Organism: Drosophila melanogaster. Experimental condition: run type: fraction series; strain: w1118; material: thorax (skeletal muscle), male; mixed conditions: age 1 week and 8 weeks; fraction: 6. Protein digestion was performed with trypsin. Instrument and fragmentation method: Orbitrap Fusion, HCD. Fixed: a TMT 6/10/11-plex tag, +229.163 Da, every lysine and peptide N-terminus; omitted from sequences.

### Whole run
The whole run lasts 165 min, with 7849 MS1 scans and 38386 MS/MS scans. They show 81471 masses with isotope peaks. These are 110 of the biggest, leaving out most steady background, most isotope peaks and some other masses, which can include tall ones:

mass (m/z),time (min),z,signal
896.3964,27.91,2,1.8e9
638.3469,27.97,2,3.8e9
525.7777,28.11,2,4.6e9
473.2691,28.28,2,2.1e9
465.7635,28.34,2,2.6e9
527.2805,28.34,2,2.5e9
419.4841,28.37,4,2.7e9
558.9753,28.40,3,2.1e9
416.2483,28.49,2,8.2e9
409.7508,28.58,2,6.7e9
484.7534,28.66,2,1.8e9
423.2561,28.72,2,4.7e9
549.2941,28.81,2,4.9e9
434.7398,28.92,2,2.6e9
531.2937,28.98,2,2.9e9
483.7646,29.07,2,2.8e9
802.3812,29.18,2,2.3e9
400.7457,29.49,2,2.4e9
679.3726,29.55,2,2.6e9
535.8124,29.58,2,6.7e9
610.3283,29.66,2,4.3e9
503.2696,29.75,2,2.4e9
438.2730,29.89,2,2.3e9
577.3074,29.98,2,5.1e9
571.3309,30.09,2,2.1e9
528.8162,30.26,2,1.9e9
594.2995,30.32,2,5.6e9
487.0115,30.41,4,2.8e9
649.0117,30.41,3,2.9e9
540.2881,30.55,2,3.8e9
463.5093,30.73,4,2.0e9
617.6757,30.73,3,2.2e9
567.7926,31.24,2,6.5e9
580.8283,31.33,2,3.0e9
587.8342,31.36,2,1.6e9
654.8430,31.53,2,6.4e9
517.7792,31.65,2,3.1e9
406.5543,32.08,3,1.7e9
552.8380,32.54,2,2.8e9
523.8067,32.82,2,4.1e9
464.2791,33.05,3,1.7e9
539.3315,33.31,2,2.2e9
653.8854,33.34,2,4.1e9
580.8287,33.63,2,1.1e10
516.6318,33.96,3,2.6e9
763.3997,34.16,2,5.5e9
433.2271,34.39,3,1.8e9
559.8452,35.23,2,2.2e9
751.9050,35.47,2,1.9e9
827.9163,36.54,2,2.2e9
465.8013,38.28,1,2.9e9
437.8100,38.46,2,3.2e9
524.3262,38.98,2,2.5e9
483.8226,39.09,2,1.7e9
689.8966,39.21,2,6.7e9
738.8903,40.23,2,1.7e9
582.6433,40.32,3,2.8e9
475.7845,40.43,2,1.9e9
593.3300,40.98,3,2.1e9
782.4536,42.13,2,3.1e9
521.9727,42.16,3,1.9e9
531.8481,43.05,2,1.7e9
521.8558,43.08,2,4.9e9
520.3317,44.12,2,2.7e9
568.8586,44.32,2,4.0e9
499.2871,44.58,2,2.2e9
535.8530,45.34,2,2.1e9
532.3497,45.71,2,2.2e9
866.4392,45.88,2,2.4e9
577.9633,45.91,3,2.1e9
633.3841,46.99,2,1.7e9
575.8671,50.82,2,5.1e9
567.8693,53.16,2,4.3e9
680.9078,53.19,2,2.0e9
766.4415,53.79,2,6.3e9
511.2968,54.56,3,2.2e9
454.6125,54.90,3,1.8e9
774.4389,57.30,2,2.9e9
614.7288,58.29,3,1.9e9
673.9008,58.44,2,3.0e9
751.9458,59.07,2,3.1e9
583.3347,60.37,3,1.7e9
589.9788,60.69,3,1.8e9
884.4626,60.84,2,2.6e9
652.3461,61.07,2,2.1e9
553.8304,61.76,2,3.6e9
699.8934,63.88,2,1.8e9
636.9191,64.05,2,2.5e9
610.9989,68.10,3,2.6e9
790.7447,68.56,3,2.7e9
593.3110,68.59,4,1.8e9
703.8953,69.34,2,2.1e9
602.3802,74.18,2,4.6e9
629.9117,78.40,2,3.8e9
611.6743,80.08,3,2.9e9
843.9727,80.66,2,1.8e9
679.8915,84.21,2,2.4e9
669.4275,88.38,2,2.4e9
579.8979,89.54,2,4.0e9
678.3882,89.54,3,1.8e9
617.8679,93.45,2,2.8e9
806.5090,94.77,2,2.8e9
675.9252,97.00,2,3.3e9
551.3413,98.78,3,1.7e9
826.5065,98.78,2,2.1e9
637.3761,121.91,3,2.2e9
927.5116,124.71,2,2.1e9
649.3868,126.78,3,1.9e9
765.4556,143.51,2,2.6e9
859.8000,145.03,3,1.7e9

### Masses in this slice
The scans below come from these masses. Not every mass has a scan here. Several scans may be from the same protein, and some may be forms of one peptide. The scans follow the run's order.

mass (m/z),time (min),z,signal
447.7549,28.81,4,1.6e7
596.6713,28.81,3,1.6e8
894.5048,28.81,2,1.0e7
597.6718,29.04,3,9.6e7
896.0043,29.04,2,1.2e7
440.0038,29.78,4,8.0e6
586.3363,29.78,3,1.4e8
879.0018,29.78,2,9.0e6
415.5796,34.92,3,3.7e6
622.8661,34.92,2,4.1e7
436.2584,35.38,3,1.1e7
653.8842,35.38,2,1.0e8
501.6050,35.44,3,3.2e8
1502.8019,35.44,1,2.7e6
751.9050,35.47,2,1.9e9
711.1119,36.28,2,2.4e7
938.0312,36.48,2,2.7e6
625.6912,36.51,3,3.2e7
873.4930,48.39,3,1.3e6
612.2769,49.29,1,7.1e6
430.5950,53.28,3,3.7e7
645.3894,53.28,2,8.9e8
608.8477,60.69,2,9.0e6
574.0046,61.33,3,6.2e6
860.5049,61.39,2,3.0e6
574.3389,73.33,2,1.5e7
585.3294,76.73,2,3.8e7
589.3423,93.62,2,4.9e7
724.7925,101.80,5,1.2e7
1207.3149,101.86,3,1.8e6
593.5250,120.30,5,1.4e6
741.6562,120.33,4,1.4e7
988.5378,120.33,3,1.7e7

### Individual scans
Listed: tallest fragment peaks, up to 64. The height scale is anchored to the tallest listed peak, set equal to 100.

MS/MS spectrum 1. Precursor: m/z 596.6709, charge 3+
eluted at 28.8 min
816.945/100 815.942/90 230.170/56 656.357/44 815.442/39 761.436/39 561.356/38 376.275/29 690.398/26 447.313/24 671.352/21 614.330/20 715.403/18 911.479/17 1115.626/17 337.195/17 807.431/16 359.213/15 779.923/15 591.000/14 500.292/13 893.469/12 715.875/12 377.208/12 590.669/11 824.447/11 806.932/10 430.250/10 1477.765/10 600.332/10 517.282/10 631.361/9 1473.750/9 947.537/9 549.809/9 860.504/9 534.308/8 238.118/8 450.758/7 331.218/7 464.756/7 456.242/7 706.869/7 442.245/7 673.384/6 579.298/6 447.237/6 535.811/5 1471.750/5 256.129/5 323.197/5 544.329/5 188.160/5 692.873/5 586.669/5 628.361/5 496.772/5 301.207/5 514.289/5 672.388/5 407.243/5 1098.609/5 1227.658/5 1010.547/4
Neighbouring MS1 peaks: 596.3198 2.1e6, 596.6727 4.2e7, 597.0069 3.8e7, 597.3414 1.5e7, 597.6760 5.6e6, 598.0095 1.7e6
Call: EASRPASVAENAK [99%]
Protein: Microtubule-associated protein futsch (futsch, Q9W596)
Peak labels: 376.28 [y1], 447.31 [y2], 561.36 [y3], 690.40 [y4], 761.44 [y5], 860.50 [y6], 947.54 [y7], 1115.63 [y9], 715.40 [y12++], 359.21 [b1], 430.25 [b2], 517.28 [b3], 673.38 [b4], 337.20 [b4++], 464.76 [b7++], 514.29 [b8++], 1098.61 [b9], 549.81 [b9++], 1227.66 [b10], 614.33 [b10++], 671.35 [b11++], 706.87 [b12++], 544.33 [y3-NH3], 672.39 [y4-H2O], 656.36 [b4-NH3], 377.21 [b5-NH3++], 824.45 [b6-NH3], 911.48 [b7-NH3], 456.24 [b7-NH3++], 1010.55 [b8-NH3], 331.22 [a1], 590.67 [prec-H2O+++], 591.00 [prec-NH3+++], 238.12 [internal-PAS-H2O], 256.13 [internal-PAS], 230.17 [whole tag]

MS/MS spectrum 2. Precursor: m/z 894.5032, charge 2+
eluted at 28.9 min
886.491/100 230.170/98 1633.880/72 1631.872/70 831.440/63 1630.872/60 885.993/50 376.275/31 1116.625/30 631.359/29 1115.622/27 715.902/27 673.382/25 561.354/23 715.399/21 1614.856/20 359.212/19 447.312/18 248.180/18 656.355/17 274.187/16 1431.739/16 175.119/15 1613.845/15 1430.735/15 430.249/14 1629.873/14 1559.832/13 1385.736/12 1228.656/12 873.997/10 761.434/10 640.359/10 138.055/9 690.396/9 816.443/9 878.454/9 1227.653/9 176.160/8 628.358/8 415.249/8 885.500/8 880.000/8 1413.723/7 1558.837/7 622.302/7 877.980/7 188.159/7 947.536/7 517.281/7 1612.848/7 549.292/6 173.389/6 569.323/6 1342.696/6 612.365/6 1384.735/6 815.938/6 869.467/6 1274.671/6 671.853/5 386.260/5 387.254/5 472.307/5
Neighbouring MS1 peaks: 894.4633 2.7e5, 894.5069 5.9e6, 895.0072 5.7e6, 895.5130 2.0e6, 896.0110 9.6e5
Same neutral mass as scan 1, in a different charge state and at about the same time. Shared peaks include that scan's y1, y2, y3, y4, y5, y7, y9 and y12++.
Call: EASRPASVAENAK [99%]
Protein: Microtubule-associated protein futsch (futsch, Q9W596)
Peak labels: 376.28 [y1], 447.31 [y2], 561.35 [y3], 690.40 [y4], 761.43 [y5], 947.54 [y7], 1115.62 [y9], 715.40 [y12++], 359.21 [b1], 430.25 [b2], 517.28 [b3], 673.38 [b4], 1227.65 [b10], 656.36 [b4-NH3], 885.50 [prec-H2O++], 885.99 [prec-NH3++], 230.17 [whole tag], 715.90 [y12++ 13C], 886.49 [prec-NH3++ 13C], 1116.63 [y9 13C], 1228.66 [b10 13C]

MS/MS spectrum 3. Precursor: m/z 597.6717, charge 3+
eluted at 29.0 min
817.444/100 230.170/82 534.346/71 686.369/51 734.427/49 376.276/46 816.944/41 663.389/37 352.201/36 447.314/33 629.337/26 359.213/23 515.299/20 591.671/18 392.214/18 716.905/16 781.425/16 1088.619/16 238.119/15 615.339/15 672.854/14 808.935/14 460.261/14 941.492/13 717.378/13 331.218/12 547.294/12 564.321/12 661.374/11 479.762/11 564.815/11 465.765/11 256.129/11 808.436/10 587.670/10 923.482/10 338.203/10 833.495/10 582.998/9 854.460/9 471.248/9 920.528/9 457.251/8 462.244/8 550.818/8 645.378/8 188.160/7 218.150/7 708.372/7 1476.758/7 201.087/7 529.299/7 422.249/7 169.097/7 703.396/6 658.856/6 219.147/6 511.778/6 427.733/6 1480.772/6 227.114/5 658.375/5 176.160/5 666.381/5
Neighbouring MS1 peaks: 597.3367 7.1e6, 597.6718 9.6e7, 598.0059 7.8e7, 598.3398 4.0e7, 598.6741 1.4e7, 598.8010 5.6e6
Call: ETSRPASVAESAK [99%]
Protein: Microtubule-associated protein futsch (futsch, Q9W596)
Peak labels: 376.28 [y1], 447.31 [y2], 534.35 [y3], 663.39 [y4], 734.43 [y5], 833.50 [y6], 920.53 [y7], 1088.62 [y9], 666.38 [y11++], 716.91 [y12++], 359.21 [b1], 460.26 [b2], 547.29 [b3], 703.40 [b4], 352.20 [b4++], 479.76 [b7++], 529.30 [b8++], 564.82 [b9++], 629.34 [b10++], 672.85 [b11++], 708.37 [b12++], 645.38 [y4-H2O], 686.37 [b4-NH3], 392.21 [b5-NH3++], 854.46 [b6-NH3], 427.73 [b6-NH3++], 941.49 [b7-NH3], 471.25 [b7-NH3++], 331.22 [a1], 591.67 [prec-H2O+++], 169.10 [internal-PA], 201.09 [internal-AE], 238.12 [internal-PAS-H2O], 256.13 [internal-PAS], 230.17 [whole tag]

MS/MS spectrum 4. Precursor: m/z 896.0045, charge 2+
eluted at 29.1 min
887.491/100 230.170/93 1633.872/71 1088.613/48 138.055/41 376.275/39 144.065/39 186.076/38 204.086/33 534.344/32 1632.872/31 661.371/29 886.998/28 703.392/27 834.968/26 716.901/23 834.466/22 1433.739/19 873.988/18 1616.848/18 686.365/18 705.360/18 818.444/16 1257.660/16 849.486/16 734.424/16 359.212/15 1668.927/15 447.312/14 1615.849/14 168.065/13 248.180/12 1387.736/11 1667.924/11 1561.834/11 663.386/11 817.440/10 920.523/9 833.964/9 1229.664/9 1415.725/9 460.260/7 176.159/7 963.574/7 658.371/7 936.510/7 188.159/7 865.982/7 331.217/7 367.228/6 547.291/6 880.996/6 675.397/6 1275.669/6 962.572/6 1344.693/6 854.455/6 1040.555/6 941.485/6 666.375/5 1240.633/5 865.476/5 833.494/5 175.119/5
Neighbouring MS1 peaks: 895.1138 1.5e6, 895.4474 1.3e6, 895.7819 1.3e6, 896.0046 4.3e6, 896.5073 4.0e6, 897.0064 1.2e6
The same neutral mass as scan 3, in a different charge state and at about the same time. Recurring here: scan 3's y3, y4, y5, y6, y7, y9, y11++ and y12++.
Call: ETSRPASVAESAK [99%]
Protein: Microtubule-associated protein futsch (futsch, Q9W596)
Peak labels: 376.28 [y1], 447.31 [y2], 534.34 [y3], 663.39 [y4], 734.42 [y5], 833.49 [y6], 920.52 [y7], 1088.61 [y9], 666.38 [y11++], 716.90 [y12++], 359.21 [b1], 460.26 [b2], 547.29 [b3], 703.39 [b4], 1257.66 [b10], 1344.69 [b11], 1415.73 [b12], 686.37 [b4-NH3], 854.46 [b6-NH3], 941.49 [b7-NH3], 1040.56 [b8-NH3], 1240.63 [b10-NH3], 331.22 [a1], 675.40 [a4], 1229.66 [a10], 1387.74 [a12], 887.00 [prec-H2O++], 887.49 [prec-NH3++], 230.17 [whole tag]

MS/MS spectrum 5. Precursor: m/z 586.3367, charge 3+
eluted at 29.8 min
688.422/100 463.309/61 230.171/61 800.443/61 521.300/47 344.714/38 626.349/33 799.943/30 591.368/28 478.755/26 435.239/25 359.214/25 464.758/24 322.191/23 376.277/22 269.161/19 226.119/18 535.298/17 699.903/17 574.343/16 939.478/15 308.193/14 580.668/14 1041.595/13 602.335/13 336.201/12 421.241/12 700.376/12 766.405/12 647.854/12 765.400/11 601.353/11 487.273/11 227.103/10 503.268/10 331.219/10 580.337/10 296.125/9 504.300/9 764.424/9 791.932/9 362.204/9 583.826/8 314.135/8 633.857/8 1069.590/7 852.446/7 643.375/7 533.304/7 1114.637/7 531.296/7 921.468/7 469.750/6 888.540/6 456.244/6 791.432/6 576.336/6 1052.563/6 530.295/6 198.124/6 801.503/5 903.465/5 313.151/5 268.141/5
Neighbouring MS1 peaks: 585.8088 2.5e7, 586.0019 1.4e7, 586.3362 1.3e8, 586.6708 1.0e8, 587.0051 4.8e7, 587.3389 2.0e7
Call: EQRPESLPQSK [99%]
Protein: Microtubule-associated protein futsch (futsch, Q9W596)
Peak labels: 376.28 [y1], 463.31 [y2], 591.37 [y3], 688.42 [y4], 344.71 [y4++], 801.50 [y5], 888.54 [y6], 1114.64 [y8], 699.90 [y10++], 359.21 [b1], 487.27 [b2], 643.38 [b3], 322.19 [b3++], 435.24 [b5++], 478.76 [b6++], 1069.59 [b7], 535.30 [b7++], 583.83 [b8++], 647.85 [b9++], 574.34 [y3-NH3], 336.20 [y4-NH3++], 626.35 [b3-NH3], 362.20 [b4-NH3++], 852.45 [b5-NH3], 939.48 [b6-NH3], 469.75 [b6-H2O++], 1052.56 [b7-NH3], 331.22 [a1], 1041.60 [a7], 580.34 [prec-H2O+++], 580.67 [prec-NH3+++], 198.12 [internal-PQ-CO], 226.12 [internal-PQ], 227.10 [internal-PE], 296.13 [internal-PES-H2O], 313.15 [internal-PQS], 314.14 [internal-PES], 230.17 [whole tag]

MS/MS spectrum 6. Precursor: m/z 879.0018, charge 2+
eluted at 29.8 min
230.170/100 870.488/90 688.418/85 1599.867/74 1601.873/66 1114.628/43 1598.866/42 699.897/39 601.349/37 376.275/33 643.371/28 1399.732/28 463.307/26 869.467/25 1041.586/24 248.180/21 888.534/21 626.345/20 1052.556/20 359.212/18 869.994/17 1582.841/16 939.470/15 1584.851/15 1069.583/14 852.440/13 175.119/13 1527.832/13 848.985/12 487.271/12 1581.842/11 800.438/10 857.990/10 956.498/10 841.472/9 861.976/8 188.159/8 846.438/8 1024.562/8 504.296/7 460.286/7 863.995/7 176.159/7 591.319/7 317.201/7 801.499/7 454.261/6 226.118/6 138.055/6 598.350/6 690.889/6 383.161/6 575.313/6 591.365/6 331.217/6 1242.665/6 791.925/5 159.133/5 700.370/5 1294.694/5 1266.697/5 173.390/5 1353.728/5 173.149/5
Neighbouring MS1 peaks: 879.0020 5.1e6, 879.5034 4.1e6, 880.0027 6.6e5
The same neutral mass as scan 5, in a different charge state and at about the same time. Shared peaks include scan 5's y1, y2, y3, y4, y5, y6, y8 and y10++.
Call: EQRPESLPQSK [99%]
Protein: Microtubule-associated protein futsch (futsch, Q9W596)
Peak labels: 376.28 [y1], 463.31 [y2], 591.37 [y3], 688.42 [y4], 801.50 [y5], 888.53 [y6], 1114.63 [y8], 699.90 [y10++], 359.21 [b1], 487.27 [b2], 643.37 [b3], 869.47 [b5], 956.50 [b6], 1069.58 [b7], 1294.69 [b9], 690.89 [y10-H2O++], 626.35 [b3-NH3], 852.44 [b5-NH3], 939.47 [b6-NH3], 1052.56 [b7-NH3], 575.31 [b8-NH3++], 331.22 [a1], 841.47 [a5], 1041.59 [a7], 1266.70 [a9], 869.99 [prec-H2O++], 870.49 [prec-NH3++], 226.12 [internal-PQ], 230.17 [whole tag]

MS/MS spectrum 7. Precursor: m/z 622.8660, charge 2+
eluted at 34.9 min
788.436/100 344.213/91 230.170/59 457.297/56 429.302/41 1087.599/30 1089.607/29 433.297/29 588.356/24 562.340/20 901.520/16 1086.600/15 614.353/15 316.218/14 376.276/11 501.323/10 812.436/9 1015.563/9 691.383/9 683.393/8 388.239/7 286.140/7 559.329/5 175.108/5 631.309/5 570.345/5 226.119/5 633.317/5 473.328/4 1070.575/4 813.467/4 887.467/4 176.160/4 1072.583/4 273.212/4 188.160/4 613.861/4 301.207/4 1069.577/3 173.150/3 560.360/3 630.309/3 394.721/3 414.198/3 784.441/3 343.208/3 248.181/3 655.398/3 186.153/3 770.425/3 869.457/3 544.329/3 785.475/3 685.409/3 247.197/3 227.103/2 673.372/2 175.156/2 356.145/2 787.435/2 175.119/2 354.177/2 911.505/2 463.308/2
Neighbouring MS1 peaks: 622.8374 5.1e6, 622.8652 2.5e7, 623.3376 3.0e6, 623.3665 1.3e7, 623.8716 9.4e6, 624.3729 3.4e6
Call: NLPEEGK [99%]
Protein: Ataxin-2 homolog (Atx2, Q8SWR8)
Peak labels: 376.28 [y1], 433.30 [y2], 562.34 [y3], 691.38 [y4], 788.44 [y5], 394.72 [y5++], 901.52 [y6], 344.21 [b1], 457.30 [b2], 683.39 [b4], 812.44 [b5], 869.46 [b6], 544.33 [y3-H2O], 673.37 [y4-H2O], 770.43 [y5-H2O], 316.22 [a1], 429.30 [a2], 655.40 [a4], 784.44 [a5], 613.86 [prec-H2O++], 614.35 [prec-NH3++], 227.10 [internal-PE], 356.15 [internal-PEE], 230.17 [whole tag]

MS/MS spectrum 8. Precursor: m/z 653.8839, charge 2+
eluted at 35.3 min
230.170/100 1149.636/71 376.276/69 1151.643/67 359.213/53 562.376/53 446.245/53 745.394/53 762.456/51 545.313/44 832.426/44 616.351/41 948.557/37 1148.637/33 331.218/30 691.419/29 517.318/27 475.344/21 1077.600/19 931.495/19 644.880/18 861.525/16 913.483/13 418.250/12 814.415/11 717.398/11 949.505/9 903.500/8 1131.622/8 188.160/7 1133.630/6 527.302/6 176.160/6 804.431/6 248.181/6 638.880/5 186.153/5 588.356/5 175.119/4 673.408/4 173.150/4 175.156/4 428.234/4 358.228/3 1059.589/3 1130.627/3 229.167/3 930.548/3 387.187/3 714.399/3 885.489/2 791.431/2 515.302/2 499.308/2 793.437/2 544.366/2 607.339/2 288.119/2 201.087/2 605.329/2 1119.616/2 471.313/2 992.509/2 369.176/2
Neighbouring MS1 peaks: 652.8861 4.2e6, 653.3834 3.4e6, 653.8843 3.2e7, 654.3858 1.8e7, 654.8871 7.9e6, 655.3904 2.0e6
Call: ESVAESVK [99%]
Protein: Microtubule-associated protein futsch (futsch, Q9W596)
Peak labels: 376.28 [y1], 475.34 [y2], 562.38 [y3], 691.42 [y4], 762.46 [y5], 861.53 [y6], 948.56 [y7], 359.21 [b1], 446.25 [b2], 545.31 [b3], 616.35 [b4], 745.39 [b5], 832.43 [b6], 931.50 [b7], 544.37 [y3-H2O], 673.41 [y4-H2O], 930.55 [y7-H2O], 428.23 [b2-H2O], 527.30 [b3-H2O], 814.42 [b6-H2O], 913.48 [b7-H2O], 331.22 [a1], 418.25 [a2], 517.32 [a3], 588.36 [a4], 717.40 [a5], 804.43 [a6], 903.50 [a7], 644.88 [prec-H2O++], 201.09 [internal-AE], 288.12 [internal-AES], 387.19 [internal-SVAE], 230.17 [whole tag]

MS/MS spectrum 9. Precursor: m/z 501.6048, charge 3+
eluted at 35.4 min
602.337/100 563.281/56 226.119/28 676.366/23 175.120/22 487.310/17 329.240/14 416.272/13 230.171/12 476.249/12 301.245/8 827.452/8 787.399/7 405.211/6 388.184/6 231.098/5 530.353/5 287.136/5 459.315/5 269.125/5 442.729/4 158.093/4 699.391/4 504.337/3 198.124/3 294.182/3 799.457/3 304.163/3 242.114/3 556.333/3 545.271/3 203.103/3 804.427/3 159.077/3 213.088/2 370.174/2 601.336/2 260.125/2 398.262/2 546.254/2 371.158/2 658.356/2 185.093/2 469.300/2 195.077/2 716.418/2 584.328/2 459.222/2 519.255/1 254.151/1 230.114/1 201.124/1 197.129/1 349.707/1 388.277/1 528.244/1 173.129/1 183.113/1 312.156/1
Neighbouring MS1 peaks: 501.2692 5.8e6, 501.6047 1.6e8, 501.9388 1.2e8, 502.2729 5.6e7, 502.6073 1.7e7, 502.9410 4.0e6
Call: VSADPQISATER [99%]
Protein: LP08340p (A9UNH0)
Peak labels: 175.12 [y1], 304.16 [y2], 405.21 [y3], 476.25 [y4], 563.28 [y5], 676.37 [y6], 804.43 [y7], 329.24 [b1], 416.27 [b2], 487.31 [b3], 602.34 [b4], 699.39 [b5], 827.45 [b6], 158.09 [y1-NH3], 287.14 [y2-NH3], 388.18 [y3-NH3], 459.22 [y4-NH3], 230.11 [y4-NH3++], 545.27 [y5-H2O], 546.25 [y5-NH3], 658.36 [y6-H2O], 787.40 [y7-NH3], 442.73 [y8-NH3++], 398.26 [b2-H2O], 469.30 [b3-H2O], 584.33 [b4-H2O], 301.25 [a1], 388.28 [a2], 459.32 [a3], 799.46 [a6], 159.08 [internal-SA], 173.13 [internal-IS-CO], 183.11 [internal-IS-H2O], 185.09 [internal-DP-CO], 198.12 [internal-PQ-CO], 201.12 [internal-IS], 203.10 [internal-TE-CO], 213.09 [internal-DP], 226.12 [internal-PQ], 231.10 [internal-TE], 242.11 [internal-SAT-H2O], 260.13 [internal-SAT], 371.16 [internal-SADP], 230.17 [whole tag]

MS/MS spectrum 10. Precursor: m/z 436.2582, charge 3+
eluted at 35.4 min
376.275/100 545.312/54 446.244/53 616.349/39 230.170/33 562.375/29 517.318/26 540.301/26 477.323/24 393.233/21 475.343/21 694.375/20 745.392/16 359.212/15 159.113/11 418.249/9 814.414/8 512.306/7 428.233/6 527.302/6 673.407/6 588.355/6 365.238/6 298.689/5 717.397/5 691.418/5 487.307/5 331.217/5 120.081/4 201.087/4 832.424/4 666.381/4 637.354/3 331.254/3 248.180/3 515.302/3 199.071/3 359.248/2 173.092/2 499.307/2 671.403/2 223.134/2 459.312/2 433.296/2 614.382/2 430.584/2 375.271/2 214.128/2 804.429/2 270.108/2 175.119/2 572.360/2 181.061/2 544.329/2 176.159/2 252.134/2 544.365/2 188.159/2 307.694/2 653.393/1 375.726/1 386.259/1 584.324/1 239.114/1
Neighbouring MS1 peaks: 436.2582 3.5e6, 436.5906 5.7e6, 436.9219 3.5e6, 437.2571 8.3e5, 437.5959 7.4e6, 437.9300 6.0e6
Same neutral mass as scan 8, in a different charge state and at about the same time. The peaks in common include that scan's b3, b4, b5, b6, y1, y2, y3 and y4.
Call: ESVAESVK [99%]
Protein: Microtubule-associated protein futsch (futsch, Q9W596)
Peak labels: 376.28 [y1], 475.34 [y2], 562.38 [y3], 691.42 [y4], 359.21 [b1], 446.24 [b2], 545.31 [b3], 616.35 [b4], 745.39 [b5], 832.42 [b6], 359.25 [y1-NH3], 544.37 [y3-H2O], 673.41 [y4-H2O], 428.23 [b2-H2O], 527.30 [b3-H2O], 814.41 [b6-H2O], 331.22 [a1], 418.25 [a2], 517.32 [a3], 588.36 [a4], 717.40 [a5], 804.43 [a6], 430.58 [prec-NH3+++], 173.09 [internal-AE-CO], 201.09 [internal-AE], 230.17 [whole tag]

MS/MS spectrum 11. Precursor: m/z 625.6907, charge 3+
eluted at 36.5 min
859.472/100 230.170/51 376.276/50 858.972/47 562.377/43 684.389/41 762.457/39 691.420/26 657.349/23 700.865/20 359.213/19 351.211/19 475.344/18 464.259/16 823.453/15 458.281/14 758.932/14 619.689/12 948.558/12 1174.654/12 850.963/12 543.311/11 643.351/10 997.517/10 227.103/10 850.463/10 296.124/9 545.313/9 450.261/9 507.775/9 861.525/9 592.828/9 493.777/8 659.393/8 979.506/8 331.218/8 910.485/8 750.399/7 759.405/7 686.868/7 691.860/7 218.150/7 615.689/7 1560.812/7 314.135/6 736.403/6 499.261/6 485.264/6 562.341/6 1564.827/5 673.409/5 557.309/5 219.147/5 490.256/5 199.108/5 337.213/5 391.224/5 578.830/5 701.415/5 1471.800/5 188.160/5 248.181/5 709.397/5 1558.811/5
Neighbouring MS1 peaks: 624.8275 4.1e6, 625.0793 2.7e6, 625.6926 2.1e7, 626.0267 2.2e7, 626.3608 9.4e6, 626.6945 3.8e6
Compared with scan 8, the neutral mass is about 568.30 Da heavier. Recurring here: that scan's b1, y1, y2, y3, y4, y5, y6 and y7.
Call: EVSRPESVAESVK [99%]
Protein: Microtubule-associated protein futsch (futsch, Q9W596)
Peak labels: 376.28 [y1], 475.34 [y2], 562.38 [y3], 691.42 [y4], 762.46 [y5], 861.53 [y6], 948.56 [y7], 1174.65 [y9], 709.40 [y11++], 758.93 [y12++], 359.21 [b1], 458.28 [b2], 545.31 [b3], 701.42 [b4], 351.21 [b4++], 464.26 [b6++], 507.78 [b7++], 557.31 [b8++], 592.83 [b9++], 657.35 [b10++], 700.87 [b11++], 750.40 [b12++], 673.41 [y4-H2O], 578.83 [y9-H2O++], 684.39 [b4-NH3], 391.22 [b5-NH3++], 910.49 [b6-NH3], 997.52 [b7-NH3], 499.26 [b7-NH3++], 691.86 [b11-H2O++], 331.22 [a1], 619.69 [prec-H2O+++], 199.11 [internal-PE-CO], 227.10 [internal-PE], 296.12 [internal-PES-H2O], 314.14 [internal-PES], 230.17 [whole tag]

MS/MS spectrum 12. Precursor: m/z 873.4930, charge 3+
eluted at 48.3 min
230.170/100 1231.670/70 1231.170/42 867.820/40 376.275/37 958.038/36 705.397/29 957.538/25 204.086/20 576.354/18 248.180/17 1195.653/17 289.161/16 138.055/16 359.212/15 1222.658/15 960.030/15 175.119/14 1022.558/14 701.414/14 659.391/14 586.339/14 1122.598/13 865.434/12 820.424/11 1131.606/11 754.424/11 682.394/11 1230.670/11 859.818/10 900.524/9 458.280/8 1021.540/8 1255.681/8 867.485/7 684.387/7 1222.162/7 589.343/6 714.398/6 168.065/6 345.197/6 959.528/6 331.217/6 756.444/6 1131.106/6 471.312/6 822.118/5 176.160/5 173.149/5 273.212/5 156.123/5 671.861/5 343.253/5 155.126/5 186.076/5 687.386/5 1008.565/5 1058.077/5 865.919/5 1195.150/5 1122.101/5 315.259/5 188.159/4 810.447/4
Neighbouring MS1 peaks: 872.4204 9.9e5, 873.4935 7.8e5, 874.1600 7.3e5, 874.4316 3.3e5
Call: EVSRPASVAESVKDEAEK [99%]
Protein: Microtubule-associated protein futsch (futsch, Q9W596)
Peak labels: 376.28 [y1], 576.35 [y3], 705.40 [y4], 820.42 [y5], 589.34 [y6++], 682.39 [y8++], 959.53 [y14++], 359.21 [b1], 458.28 [b2], 701.41 [b4], 1255.68 [b10], 671.86 [b11++], 957.54 [b14++], 1122.10 [b17++], 687.39 [y4-H2O], 684.39 [b4-NH3], 331.22 [a1], 867.49 [prec-H2O+++], 867.82 [prec-NH3+++], 659.39 [internal-SVKD], 230.17 [whole tag], 958.04 [b14++ 13C]

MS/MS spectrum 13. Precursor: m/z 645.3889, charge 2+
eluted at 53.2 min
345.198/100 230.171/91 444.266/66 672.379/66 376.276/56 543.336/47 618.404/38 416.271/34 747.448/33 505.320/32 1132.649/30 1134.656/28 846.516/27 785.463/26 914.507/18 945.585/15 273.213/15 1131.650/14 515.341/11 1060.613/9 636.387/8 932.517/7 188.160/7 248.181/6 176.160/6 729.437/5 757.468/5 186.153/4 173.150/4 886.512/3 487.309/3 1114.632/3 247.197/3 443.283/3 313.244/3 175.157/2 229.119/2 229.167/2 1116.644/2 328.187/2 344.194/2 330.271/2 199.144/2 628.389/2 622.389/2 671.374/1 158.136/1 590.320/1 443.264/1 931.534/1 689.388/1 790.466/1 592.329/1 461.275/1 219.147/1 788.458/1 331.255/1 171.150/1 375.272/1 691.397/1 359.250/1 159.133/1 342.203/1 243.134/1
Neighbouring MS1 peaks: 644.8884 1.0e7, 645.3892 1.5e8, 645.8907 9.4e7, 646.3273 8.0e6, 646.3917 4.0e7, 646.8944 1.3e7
Call: DVVELEK [50%] / DVVEIEK [50%]
Mass alone cannot separate the I and L versions.
Protein: Microtubule-associated protein futsch (futsch, Q9W596) (or a close relative)
Peak labels (top candidate): 376.28 [y1], 505.32 [y2], 618.40 [y3], 747.45 [y4], 846.52 [y5], 945.59 [y6], 345.20 [b1], 444.27 [b2], 543.34 [b3], 672.38 [b4], 785.46 [b5], 914.51 [b6], 359.25 [y1-NH3], 487.31 [y2-H2O], 729.44 [y4-H2O], 416.27 [a2], 515.34 [a3], 757.47 [a5], 886.51 [a6], 636.39 [prec-H2O++], 171.15 [internal-VV-CO], 199.14 [internal-VV], 229.12 [internal-VE], 243.13 [internal-EL], 328.19 [internal-VVE], 342.20 [internal-VEL], 230.17 [whole tag]

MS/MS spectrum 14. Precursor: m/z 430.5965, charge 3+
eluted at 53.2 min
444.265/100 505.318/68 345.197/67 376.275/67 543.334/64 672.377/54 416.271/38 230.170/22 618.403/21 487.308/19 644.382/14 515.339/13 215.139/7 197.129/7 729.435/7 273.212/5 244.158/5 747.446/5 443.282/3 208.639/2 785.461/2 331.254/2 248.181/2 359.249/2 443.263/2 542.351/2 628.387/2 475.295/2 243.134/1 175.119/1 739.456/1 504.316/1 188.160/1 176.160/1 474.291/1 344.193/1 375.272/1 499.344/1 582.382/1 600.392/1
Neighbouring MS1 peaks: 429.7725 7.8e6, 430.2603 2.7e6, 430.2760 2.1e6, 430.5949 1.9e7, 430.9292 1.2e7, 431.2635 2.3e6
Call: DVVELEK [50%] / DVVEIEK [50%]
Mass alone cannot separate the I and L versions.
Protein: Microtubule-associated protein futsch (futsch, Q9W596) (or a close relative)
Peak labels (top candidate): 376.28 [y1], 505.32 [y2], 618.40 [y3], 747.45 [y4], 345.20 [b1], 444.27 [b2], 543.33 [b3], 672.38 [b4], 785.46 [b5], 359.25 [y1-NH3], 487.31 [y2-H2O], 244.16 [y2-H2O++], 600.39 [y3-H2O], 729.44 [y4-H2O], 416.27 [a2], 515.34 [a3], 644.38 [a4], 215.14 [internal-EL-CO], 243.13 [internal-EL], 230.17 [whole tag]

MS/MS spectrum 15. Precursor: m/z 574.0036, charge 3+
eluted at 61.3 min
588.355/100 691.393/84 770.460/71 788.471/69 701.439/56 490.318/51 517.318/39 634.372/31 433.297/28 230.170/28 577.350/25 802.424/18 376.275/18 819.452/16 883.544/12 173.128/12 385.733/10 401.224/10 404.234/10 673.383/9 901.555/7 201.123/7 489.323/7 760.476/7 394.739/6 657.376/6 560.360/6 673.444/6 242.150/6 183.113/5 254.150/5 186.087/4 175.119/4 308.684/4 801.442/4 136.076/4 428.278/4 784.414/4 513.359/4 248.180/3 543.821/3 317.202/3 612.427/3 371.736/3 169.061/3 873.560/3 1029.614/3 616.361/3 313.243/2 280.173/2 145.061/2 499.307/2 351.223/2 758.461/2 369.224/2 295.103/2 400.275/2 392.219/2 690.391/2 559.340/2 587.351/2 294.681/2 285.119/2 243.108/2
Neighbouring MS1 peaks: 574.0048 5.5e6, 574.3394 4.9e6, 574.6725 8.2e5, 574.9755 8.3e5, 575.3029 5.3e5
Call: SSLALSLQGGSGGK [99%]
Protein: Microtubule-associated protein futsch (futsch, Q9W596)
Peak labels: 376.28 [y1], 433.30 [y2], 490.32 [y3], 577.35 [y4], 634.37 [y5], 691.39 [y6], 819.45 [y7], 317.20 [b1], 404.23 [b2], 517.32 [b3], 588.36 [b4], 701.44 [b5], 788.47 [b6], 901.56 [b7], 1029.61 [b8], 559.34 [y4-H2O], 280.17 [y4-H2O++], 616.36 [y5-H2O], 308.68 [y5-H2O++], 673.38 [y6-H2O], 801.44 [y7-H2O], 802.42 [y7-NH3], 401.22 [y7-H2O++], 499.31 [b3-H2O], 770.46 [b6-H2O], 883.54 [b7-H2O], 489.32 [a3], 560.36 [a4], 673.44 [a5], 760.48 [a6], 873.56 [a7], 145.06 [internal-GS], 173.13 [internal-SL-CO], 183.11 [internal-SL-H2O], 186.09 [internal-QG], 201.12 [internal-SL], 242.15 [internal-LQ], 243.11 [internal-QGG], 230.17 [whole tag]

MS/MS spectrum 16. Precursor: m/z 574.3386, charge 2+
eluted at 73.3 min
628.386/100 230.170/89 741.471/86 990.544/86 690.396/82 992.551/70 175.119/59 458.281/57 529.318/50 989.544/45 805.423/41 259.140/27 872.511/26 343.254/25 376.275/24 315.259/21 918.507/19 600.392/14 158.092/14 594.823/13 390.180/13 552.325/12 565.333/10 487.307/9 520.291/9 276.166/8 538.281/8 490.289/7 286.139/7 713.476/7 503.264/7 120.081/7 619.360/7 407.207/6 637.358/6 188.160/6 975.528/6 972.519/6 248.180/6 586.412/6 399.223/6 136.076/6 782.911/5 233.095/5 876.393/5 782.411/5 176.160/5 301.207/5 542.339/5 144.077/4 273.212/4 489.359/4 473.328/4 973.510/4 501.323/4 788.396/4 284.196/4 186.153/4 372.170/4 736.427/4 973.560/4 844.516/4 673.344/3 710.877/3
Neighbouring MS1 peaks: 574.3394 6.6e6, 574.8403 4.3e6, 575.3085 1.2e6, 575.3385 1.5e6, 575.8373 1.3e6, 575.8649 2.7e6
Call: LDAVLMTR [99%]
Protein: Microtubule-associated protein futsch (futsch, Q9W596)
Peak labels: 175.12 [y1], 276.17 [y2], 407.21 [y3], 520.29 [y4], 619.36 [y5], 690.40 [y6], 805.42 [y7], 343.25 [b1], 458.28 [b2], 529.32 [b3], 628.39 [b4], 741.47 [b5], 872.51 [b6], 973.56 [b7], 158.09 [y1-NH3], 259.14 [y2-NH3], 390.18 [y3-NH3], 503.26 [y4-NH3], 788.40 [y7-NH3], 315.26 [a1], 501.32 [a3], 600.39 [a4], 713.48 [a5], 844.52 [a6], 565.33 [prec-H2O++], 233.10 [internal-MT], 284.20 [internal-AVL], 286.14 [internal-DAV], 399.22 [internal-DAVL], 230.17 [whole tag]

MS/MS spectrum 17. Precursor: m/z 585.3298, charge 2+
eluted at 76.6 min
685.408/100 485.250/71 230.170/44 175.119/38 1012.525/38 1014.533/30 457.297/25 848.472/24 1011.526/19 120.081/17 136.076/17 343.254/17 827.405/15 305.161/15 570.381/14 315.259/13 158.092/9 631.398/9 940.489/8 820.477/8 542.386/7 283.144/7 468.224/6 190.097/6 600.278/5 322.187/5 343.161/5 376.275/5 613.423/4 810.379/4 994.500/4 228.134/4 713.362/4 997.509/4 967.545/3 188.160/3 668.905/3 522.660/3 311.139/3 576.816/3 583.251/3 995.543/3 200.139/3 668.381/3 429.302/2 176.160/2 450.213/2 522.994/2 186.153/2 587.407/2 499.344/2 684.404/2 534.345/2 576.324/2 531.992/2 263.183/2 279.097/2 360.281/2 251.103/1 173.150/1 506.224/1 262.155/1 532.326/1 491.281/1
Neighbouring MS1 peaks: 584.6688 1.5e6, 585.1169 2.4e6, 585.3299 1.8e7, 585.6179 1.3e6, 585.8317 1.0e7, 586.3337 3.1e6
Call: LNIDYFR [99%]
Protein: RE01453p (Dmel\CG15211, Q9VZ71)
Peak labels: 175.12 [y1], 322.19 [y2], 485.25 [y3], 600.28 [y4], 713.36 [y5], 827.41 [y6], 343.25 [b1], 457.30 [b2], 570.38 [b3], 685.41 [b4], 848.47 [b5], 995.54 [b6], 158.09 [y1-NH3], 305.16 [y2-NH3], 468.22 [y3-NH3], 583.25 [y4-NH3], 810.38 [y6-NH3], 668.38 [b4-NH3], 315.26 [a1], 429.30 [a2], 542.39 [a3], 820.48 [a5], 967.55 [a6], 576.32 [prec-H2O++], 576.82 [prec-NH3++], 200.14 [internal-NI-CO], 228.13 [internal-NI], 251.10 [internal-DY-CO], 279.10 [internal-DY], 283.14 [internal-YF-CO], 311.14 [internal-YF], 343.16 [internal-NID], 506.22 [internal-NIDY], 120.08 [imm F], 136.08 [imm Y], 230.17 [whole tag]

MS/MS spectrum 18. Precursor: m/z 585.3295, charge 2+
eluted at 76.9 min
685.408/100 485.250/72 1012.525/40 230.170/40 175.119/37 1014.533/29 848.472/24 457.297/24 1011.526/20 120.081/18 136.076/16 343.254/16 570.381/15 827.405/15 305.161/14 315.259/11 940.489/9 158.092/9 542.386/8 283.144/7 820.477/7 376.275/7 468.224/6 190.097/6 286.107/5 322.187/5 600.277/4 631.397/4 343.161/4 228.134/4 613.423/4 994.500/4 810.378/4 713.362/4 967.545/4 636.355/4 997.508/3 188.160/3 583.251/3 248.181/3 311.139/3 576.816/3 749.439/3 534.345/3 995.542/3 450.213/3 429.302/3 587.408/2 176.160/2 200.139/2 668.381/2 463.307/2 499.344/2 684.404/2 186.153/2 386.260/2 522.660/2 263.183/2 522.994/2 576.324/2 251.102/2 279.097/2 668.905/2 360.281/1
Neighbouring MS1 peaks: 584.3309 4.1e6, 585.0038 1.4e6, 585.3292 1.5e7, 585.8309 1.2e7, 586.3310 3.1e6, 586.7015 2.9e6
Same precursor as scan 17 and at about the same time. Recurring here: scan 17's b5, b6, y1, y2, y3, y4, y5 and y6.
Call: LNIDYFR [99%]
Protein: RE01453p (Dmel\CG15211, Q9VZ71)
Peak labels: 175.12 [y1], 322.19 [y2], 485.25 [y3], 600.28 [y4], 713.36 [y5], 827.41 [y6], 343.25 [b1], 457.30 [b2], 570.38 [b3], 685.41 [b4], 848.47 [b5], 995.54 [b6], 158.09 [y1-NH3], 305.16 [y2-NH3], 468.22 [y3-NH3], 583.25 [y4-NH3], 810.38 [y6-NH3], 668.38 [b4-NH3], 315.26 [a1], 429.30 [a2], 542.39 [a3], 820.48 [a5], 967.55 [a6], 576.32 [prec-H2O++], 576.82 [prec-NH3++], 200.14 [internal-NI-CO], 228.13 [internal-NI], 251.10 [internal-DY-CO], 279.10 [internal-DY], 283.14 [internal-YF-CO], 311.14 [internal-YF], 343.16 [internal-NID], 120.08 [imm F], 136.08 [imm Y], 230.17 [whole tag]

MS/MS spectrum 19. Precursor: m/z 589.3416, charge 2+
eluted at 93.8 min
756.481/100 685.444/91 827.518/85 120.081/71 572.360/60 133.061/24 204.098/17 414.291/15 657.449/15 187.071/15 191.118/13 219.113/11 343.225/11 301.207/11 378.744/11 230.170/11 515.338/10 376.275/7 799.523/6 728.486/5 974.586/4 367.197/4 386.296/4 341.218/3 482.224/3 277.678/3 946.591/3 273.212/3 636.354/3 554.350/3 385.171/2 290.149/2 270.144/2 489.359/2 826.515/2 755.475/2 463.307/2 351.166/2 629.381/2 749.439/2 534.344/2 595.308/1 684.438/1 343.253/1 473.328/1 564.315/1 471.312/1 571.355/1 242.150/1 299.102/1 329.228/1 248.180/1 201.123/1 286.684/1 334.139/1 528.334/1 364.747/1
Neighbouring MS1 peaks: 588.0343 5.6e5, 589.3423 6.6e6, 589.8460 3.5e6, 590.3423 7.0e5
Call: AITGLAAFAN [99%]
Protein: glutaryl-CoA dehydrogenase (ETF) (152078_at, Q9VMC6)
Peak labels: 133.06 [y1], 204.10 [y2], 351.17 [y3], 301.21 [b1], 414.29 [b2], 515.34 [b3], 572.36 [b4], 685.44 [b5], 756.48 [b6], 827.52 [b7], 974.59 [b8], 187.07 [y2-NH3], 334.14 [y3-NH3], 554.35 [b4-H2O], 273.21 [a1], 386.30 [a2], 657.45 [a5], 728.49 [a6], 799.52 [a7], 946.59 [a8], 191.12 [internal-AF-CO], 219.11 [internal-AF], 242.15 [internal-GLA], 290.15 [internal-AAF], 120.08 [imm F], 230.17 [whole tag]

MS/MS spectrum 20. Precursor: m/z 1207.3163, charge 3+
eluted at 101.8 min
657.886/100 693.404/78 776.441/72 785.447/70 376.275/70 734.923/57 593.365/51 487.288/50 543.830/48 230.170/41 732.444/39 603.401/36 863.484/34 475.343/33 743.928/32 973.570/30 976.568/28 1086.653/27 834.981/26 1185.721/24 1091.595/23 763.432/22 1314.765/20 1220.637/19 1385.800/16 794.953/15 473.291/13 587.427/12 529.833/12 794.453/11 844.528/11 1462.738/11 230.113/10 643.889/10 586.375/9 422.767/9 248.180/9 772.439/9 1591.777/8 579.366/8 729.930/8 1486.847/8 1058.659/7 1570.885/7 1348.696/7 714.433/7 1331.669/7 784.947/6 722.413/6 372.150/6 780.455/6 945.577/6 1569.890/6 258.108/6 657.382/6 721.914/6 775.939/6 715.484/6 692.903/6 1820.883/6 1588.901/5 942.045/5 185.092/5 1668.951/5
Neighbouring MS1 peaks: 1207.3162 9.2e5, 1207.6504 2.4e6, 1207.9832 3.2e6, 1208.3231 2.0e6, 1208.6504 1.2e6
Call: KQEEIVEATTVITQENQEDLMEQVK [99%]
Protein: Microtubule-associated protein futsch (futsch, Q9W596)
Peak labels: 376.28 [y1], 475.34 [y2], 603.40 [y3], 732.44 [y4], 863.48 [y5], 976.57 [y6], 1091.60 [y7], 1220.64 [y8], 1348.70 [y9], 1462.74 [y10], 1591.78 [y11], 1820.88 [y13], 587.43 [b1], 715.48 [b2], 844.53 [b3], 422.77 [b3++], 973.57 [b4], 487.29 [b4++], 1086.65 [b5], 543.83 [b5++], 1185.72 [b6], 593.37 [b6++], 1314.77 [b7], 657.89 [b7++], 1385.80 [b8], 693.40 [b8++], 1486.85 [b9], 743.93 [b9++], 794.45 [b10++], 586.38 [y3-NH3], 714.43 [y4-H2O], 1331.67 [y9-NH3], 734.92 [b9-H2O++], 1569.89 [b10-H2O], 785.45 [b10-H2O++], 1668.95 [b11-H2O], 834.98 [b11-H2O++], 942.05 [b13-H2O++], 945.58 [a4], 1058.66 [a5], 230.11 [internal-TQ], 258.11 [internal-QE], 372.15 [internal-QEN], 230.17 [whole tag], 794.95 [b10++ 13C], 1570.89 [b10-H2O 13C]

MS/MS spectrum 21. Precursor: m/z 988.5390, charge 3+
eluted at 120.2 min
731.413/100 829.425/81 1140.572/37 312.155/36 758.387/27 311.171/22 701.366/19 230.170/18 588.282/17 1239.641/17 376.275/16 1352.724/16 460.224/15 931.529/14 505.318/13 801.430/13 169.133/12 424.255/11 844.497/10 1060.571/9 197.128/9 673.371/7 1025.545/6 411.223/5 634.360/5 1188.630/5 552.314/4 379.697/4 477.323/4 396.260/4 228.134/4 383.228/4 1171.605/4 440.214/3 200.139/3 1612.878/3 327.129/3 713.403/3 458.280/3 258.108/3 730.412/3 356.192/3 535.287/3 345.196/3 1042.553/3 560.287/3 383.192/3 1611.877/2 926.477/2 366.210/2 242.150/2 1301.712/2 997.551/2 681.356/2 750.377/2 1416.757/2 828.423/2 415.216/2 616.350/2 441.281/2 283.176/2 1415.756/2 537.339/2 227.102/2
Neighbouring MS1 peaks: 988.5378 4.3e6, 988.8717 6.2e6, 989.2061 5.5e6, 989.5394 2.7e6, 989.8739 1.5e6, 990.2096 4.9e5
Call: DDQIGAPVDVLPVNLQESLPEEK [99%]
Protein: Microtubule-associated protein futsch (futsch, Q9W596)
Peak labels: 376.28 [y1], 505.32 [y2], 634.36 [y3], 731.41 [y4], 366.21 [y4++], 844.50 [y5], 931.53 [y6], 1060.57 [y7], 1188.63 [y8], 1301.71 [y9], 1415.76 [y10], 1611.88 [y12], 345.20 [b1], 460.22 [b2], 588.28 [b3], 701.37 [b4], 758.39 [b5], 829.43 [b6], 926.48 [b7], 1025.55 [b8], 1140.57 [b9], 1239.64 [b10], 1352.72 [b11], 616.35 [y3-H2O], 713.40 [y4-H2O], 1042.55 [y7-H2O], 1171.61 [y8-NH3], 560.29 [a3], 673.37 [a4], 801.43 [a6], 997.55 [a8], 169.13 [internal-PV-CO], 197.13 [internal-PV], 200.14 [internal-NL-CO], 227.10 [internal-PE], 228.13 [internal-NL], 242.15 [internal-QI], 258.11 [internal-QE], 311.17 [internal-PVN], 312.16 [internal-PVD], 356.19 [internal-NLQ], 383.19 [internal-APVD], 411.22 [internal-PVDV], 424.26 [internal-LPVN], 552.31 [internal-PVNLQ], 681.36 [internal-PVNLQE], 230.17 [whole tag], 1416.76 [y10 13C], 1612.88 [y12 13C]

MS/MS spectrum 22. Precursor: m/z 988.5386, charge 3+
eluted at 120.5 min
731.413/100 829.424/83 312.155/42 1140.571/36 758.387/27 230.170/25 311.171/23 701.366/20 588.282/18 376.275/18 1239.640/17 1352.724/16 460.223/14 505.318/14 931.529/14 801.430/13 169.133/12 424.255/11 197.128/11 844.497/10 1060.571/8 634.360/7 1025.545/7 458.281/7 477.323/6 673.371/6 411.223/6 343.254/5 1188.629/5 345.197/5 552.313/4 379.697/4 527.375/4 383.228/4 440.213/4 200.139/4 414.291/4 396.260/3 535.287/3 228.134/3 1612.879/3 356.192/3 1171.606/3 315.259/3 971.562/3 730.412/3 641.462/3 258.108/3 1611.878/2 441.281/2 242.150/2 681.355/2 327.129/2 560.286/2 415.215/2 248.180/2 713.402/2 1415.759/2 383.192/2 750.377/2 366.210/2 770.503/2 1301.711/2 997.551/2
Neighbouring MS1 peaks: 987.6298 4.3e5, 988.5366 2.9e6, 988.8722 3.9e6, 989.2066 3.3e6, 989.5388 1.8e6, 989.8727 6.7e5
The same precursor as scan 21 and at about the same time. The peaks in common include scan 21's y4++, y5, y6, y7, y8, y9, y10 and y12.
Call: DDQIGAPVDVLPVNLQESLPEEK [99%]
Protein: Microtubule-associated protein futsch (futsch, Q9W596)
Peak labels: 376.28 [y1], 505.32 [y2], 634.36 [y3], 731.41 [y4], 366.21 [y4++], 844.50 [y5], 931.53 [y6], 1060.57 [y7], 1188.63 [y8], 1301.71 [y9], 1415.76 [y10], 1611.88 [y12], 345.20 [b1], 460.22 [b2], 588.28 [b3], 701.37 [b4], 758.39 [b5], 829.42 [b6], 1025.55 [b8], 1140.57 [b9], 1239.64 [b10], 1352.72 [b11], 713.40 [y4-H2O], 1171.61 [y8-NH3], 560.29 [a3], 673.37 [a4], 801.43 [a6], 997.55 [a8], 169.13 [internal-PV-CO], 197.13 [internal-PV], 200.14 [internal-NL-CO], 228.13 [internal-NL], 242.15 [internal-QI], 258.11 [internal-QE], 311.17 [internal-PVN], 312.16 [internal-PVD], 356.19 [internal-NLQ], 383.19 [internal-APVD], 411.22 [internal-PVDV], 424.26 [internal-LPVN], 552.31 [internal-PVNLQ], 681.36 [internal-PVNLQE], 230.17 [whole tag], 1612.88 [y12 13C]

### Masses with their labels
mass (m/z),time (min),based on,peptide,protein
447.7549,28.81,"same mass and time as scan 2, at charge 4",EASRPASVAENAK,futsch
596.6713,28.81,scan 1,EASRPASVAENAK,futsch
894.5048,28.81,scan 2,EASRPASVAENAK,futsch
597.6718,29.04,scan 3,ETSRPASVAESAK,futsch
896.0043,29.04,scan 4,ETSRPASVAESAK,futsch
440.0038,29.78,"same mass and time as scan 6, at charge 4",EQRPESLPQSK,futsch
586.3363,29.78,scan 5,EQRPESLPQSK,futsch
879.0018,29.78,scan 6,EQRPESLPQSK,futsch
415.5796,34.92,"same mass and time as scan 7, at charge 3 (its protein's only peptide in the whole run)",NLPEEGK,Atx2 (rests on one peptide)
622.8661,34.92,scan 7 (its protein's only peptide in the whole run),NLPEEGK,Atx2 (rests on one peptide)
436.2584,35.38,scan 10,ESVAESVK,futsch
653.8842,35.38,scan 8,ESVAESVK,futsch
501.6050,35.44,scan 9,VSADPQISATER,LP08340p (A9UNH0)
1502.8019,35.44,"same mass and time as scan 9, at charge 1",VSADPQISATER,LP08340p (A9UNH0)
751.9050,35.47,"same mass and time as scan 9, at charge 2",VSADPQISATER,LP08340p (A9UNH0)
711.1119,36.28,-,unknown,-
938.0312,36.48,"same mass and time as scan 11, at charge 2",EVSRPESVAESVK,futsch
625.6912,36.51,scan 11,EVSRPESVAESVK,futsch
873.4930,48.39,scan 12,EVSRPASVAESVKDEAEK,futsch
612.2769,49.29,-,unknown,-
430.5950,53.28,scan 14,DVVELEK (I or L uncertain),futsch (or a close relative)
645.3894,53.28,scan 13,DVVELEK (I or L uncertain),futsch (or a close relative)
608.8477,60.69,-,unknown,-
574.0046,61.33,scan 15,SSLALSLQGGSGGK,futsch
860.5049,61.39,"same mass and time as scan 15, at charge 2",SSLALSLQGGSGGK,futsch
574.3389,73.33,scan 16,LDAVLMTR,futsch
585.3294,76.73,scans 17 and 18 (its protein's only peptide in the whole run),LNIDYFR,RE01453p (Q9VZ71) (rests on one peptide)
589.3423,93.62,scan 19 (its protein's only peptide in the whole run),AITGLAAFAN,glutaryl-CoA dehydrogenase (ETF) (Q9VMC6) (rests on one peptide)
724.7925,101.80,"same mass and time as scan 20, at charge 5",KQEEIVEATTVITQENQEDLMEQVK,futsch
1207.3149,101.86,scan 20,KQEEIVEATTVITQENQEDLMEQVK,futsch
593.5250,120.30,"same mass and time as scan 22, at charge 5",DDQIGAPVDVLPVNLQESLPEEK,futsch
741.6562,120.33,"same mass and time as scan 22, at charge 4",DDQIGAPVDVLPVNLQESLPEEK,futsch
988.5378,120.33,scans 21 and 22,DDQIGAPVDVLPVNLQESLPEEK,futsch

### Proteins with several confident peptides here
- Scans 1, 2, 3, 4, 5, 6, 8, 10, 11, 12, 13, 14, 15, 16, 20, 21 and 22: 11 peptides of Microtubule-associated protein futsch (futsch, Q9W596). These scans cover residues 380-387, 1161-1183, 1387-1411, 1566-1573, 1846-1852, 1984-1996, 2409-2421, 2655-2668, 3340-3352, 3360-3370 and 3409-3426 of its 5495 residues. 1 of the peptides could also come from a close relative.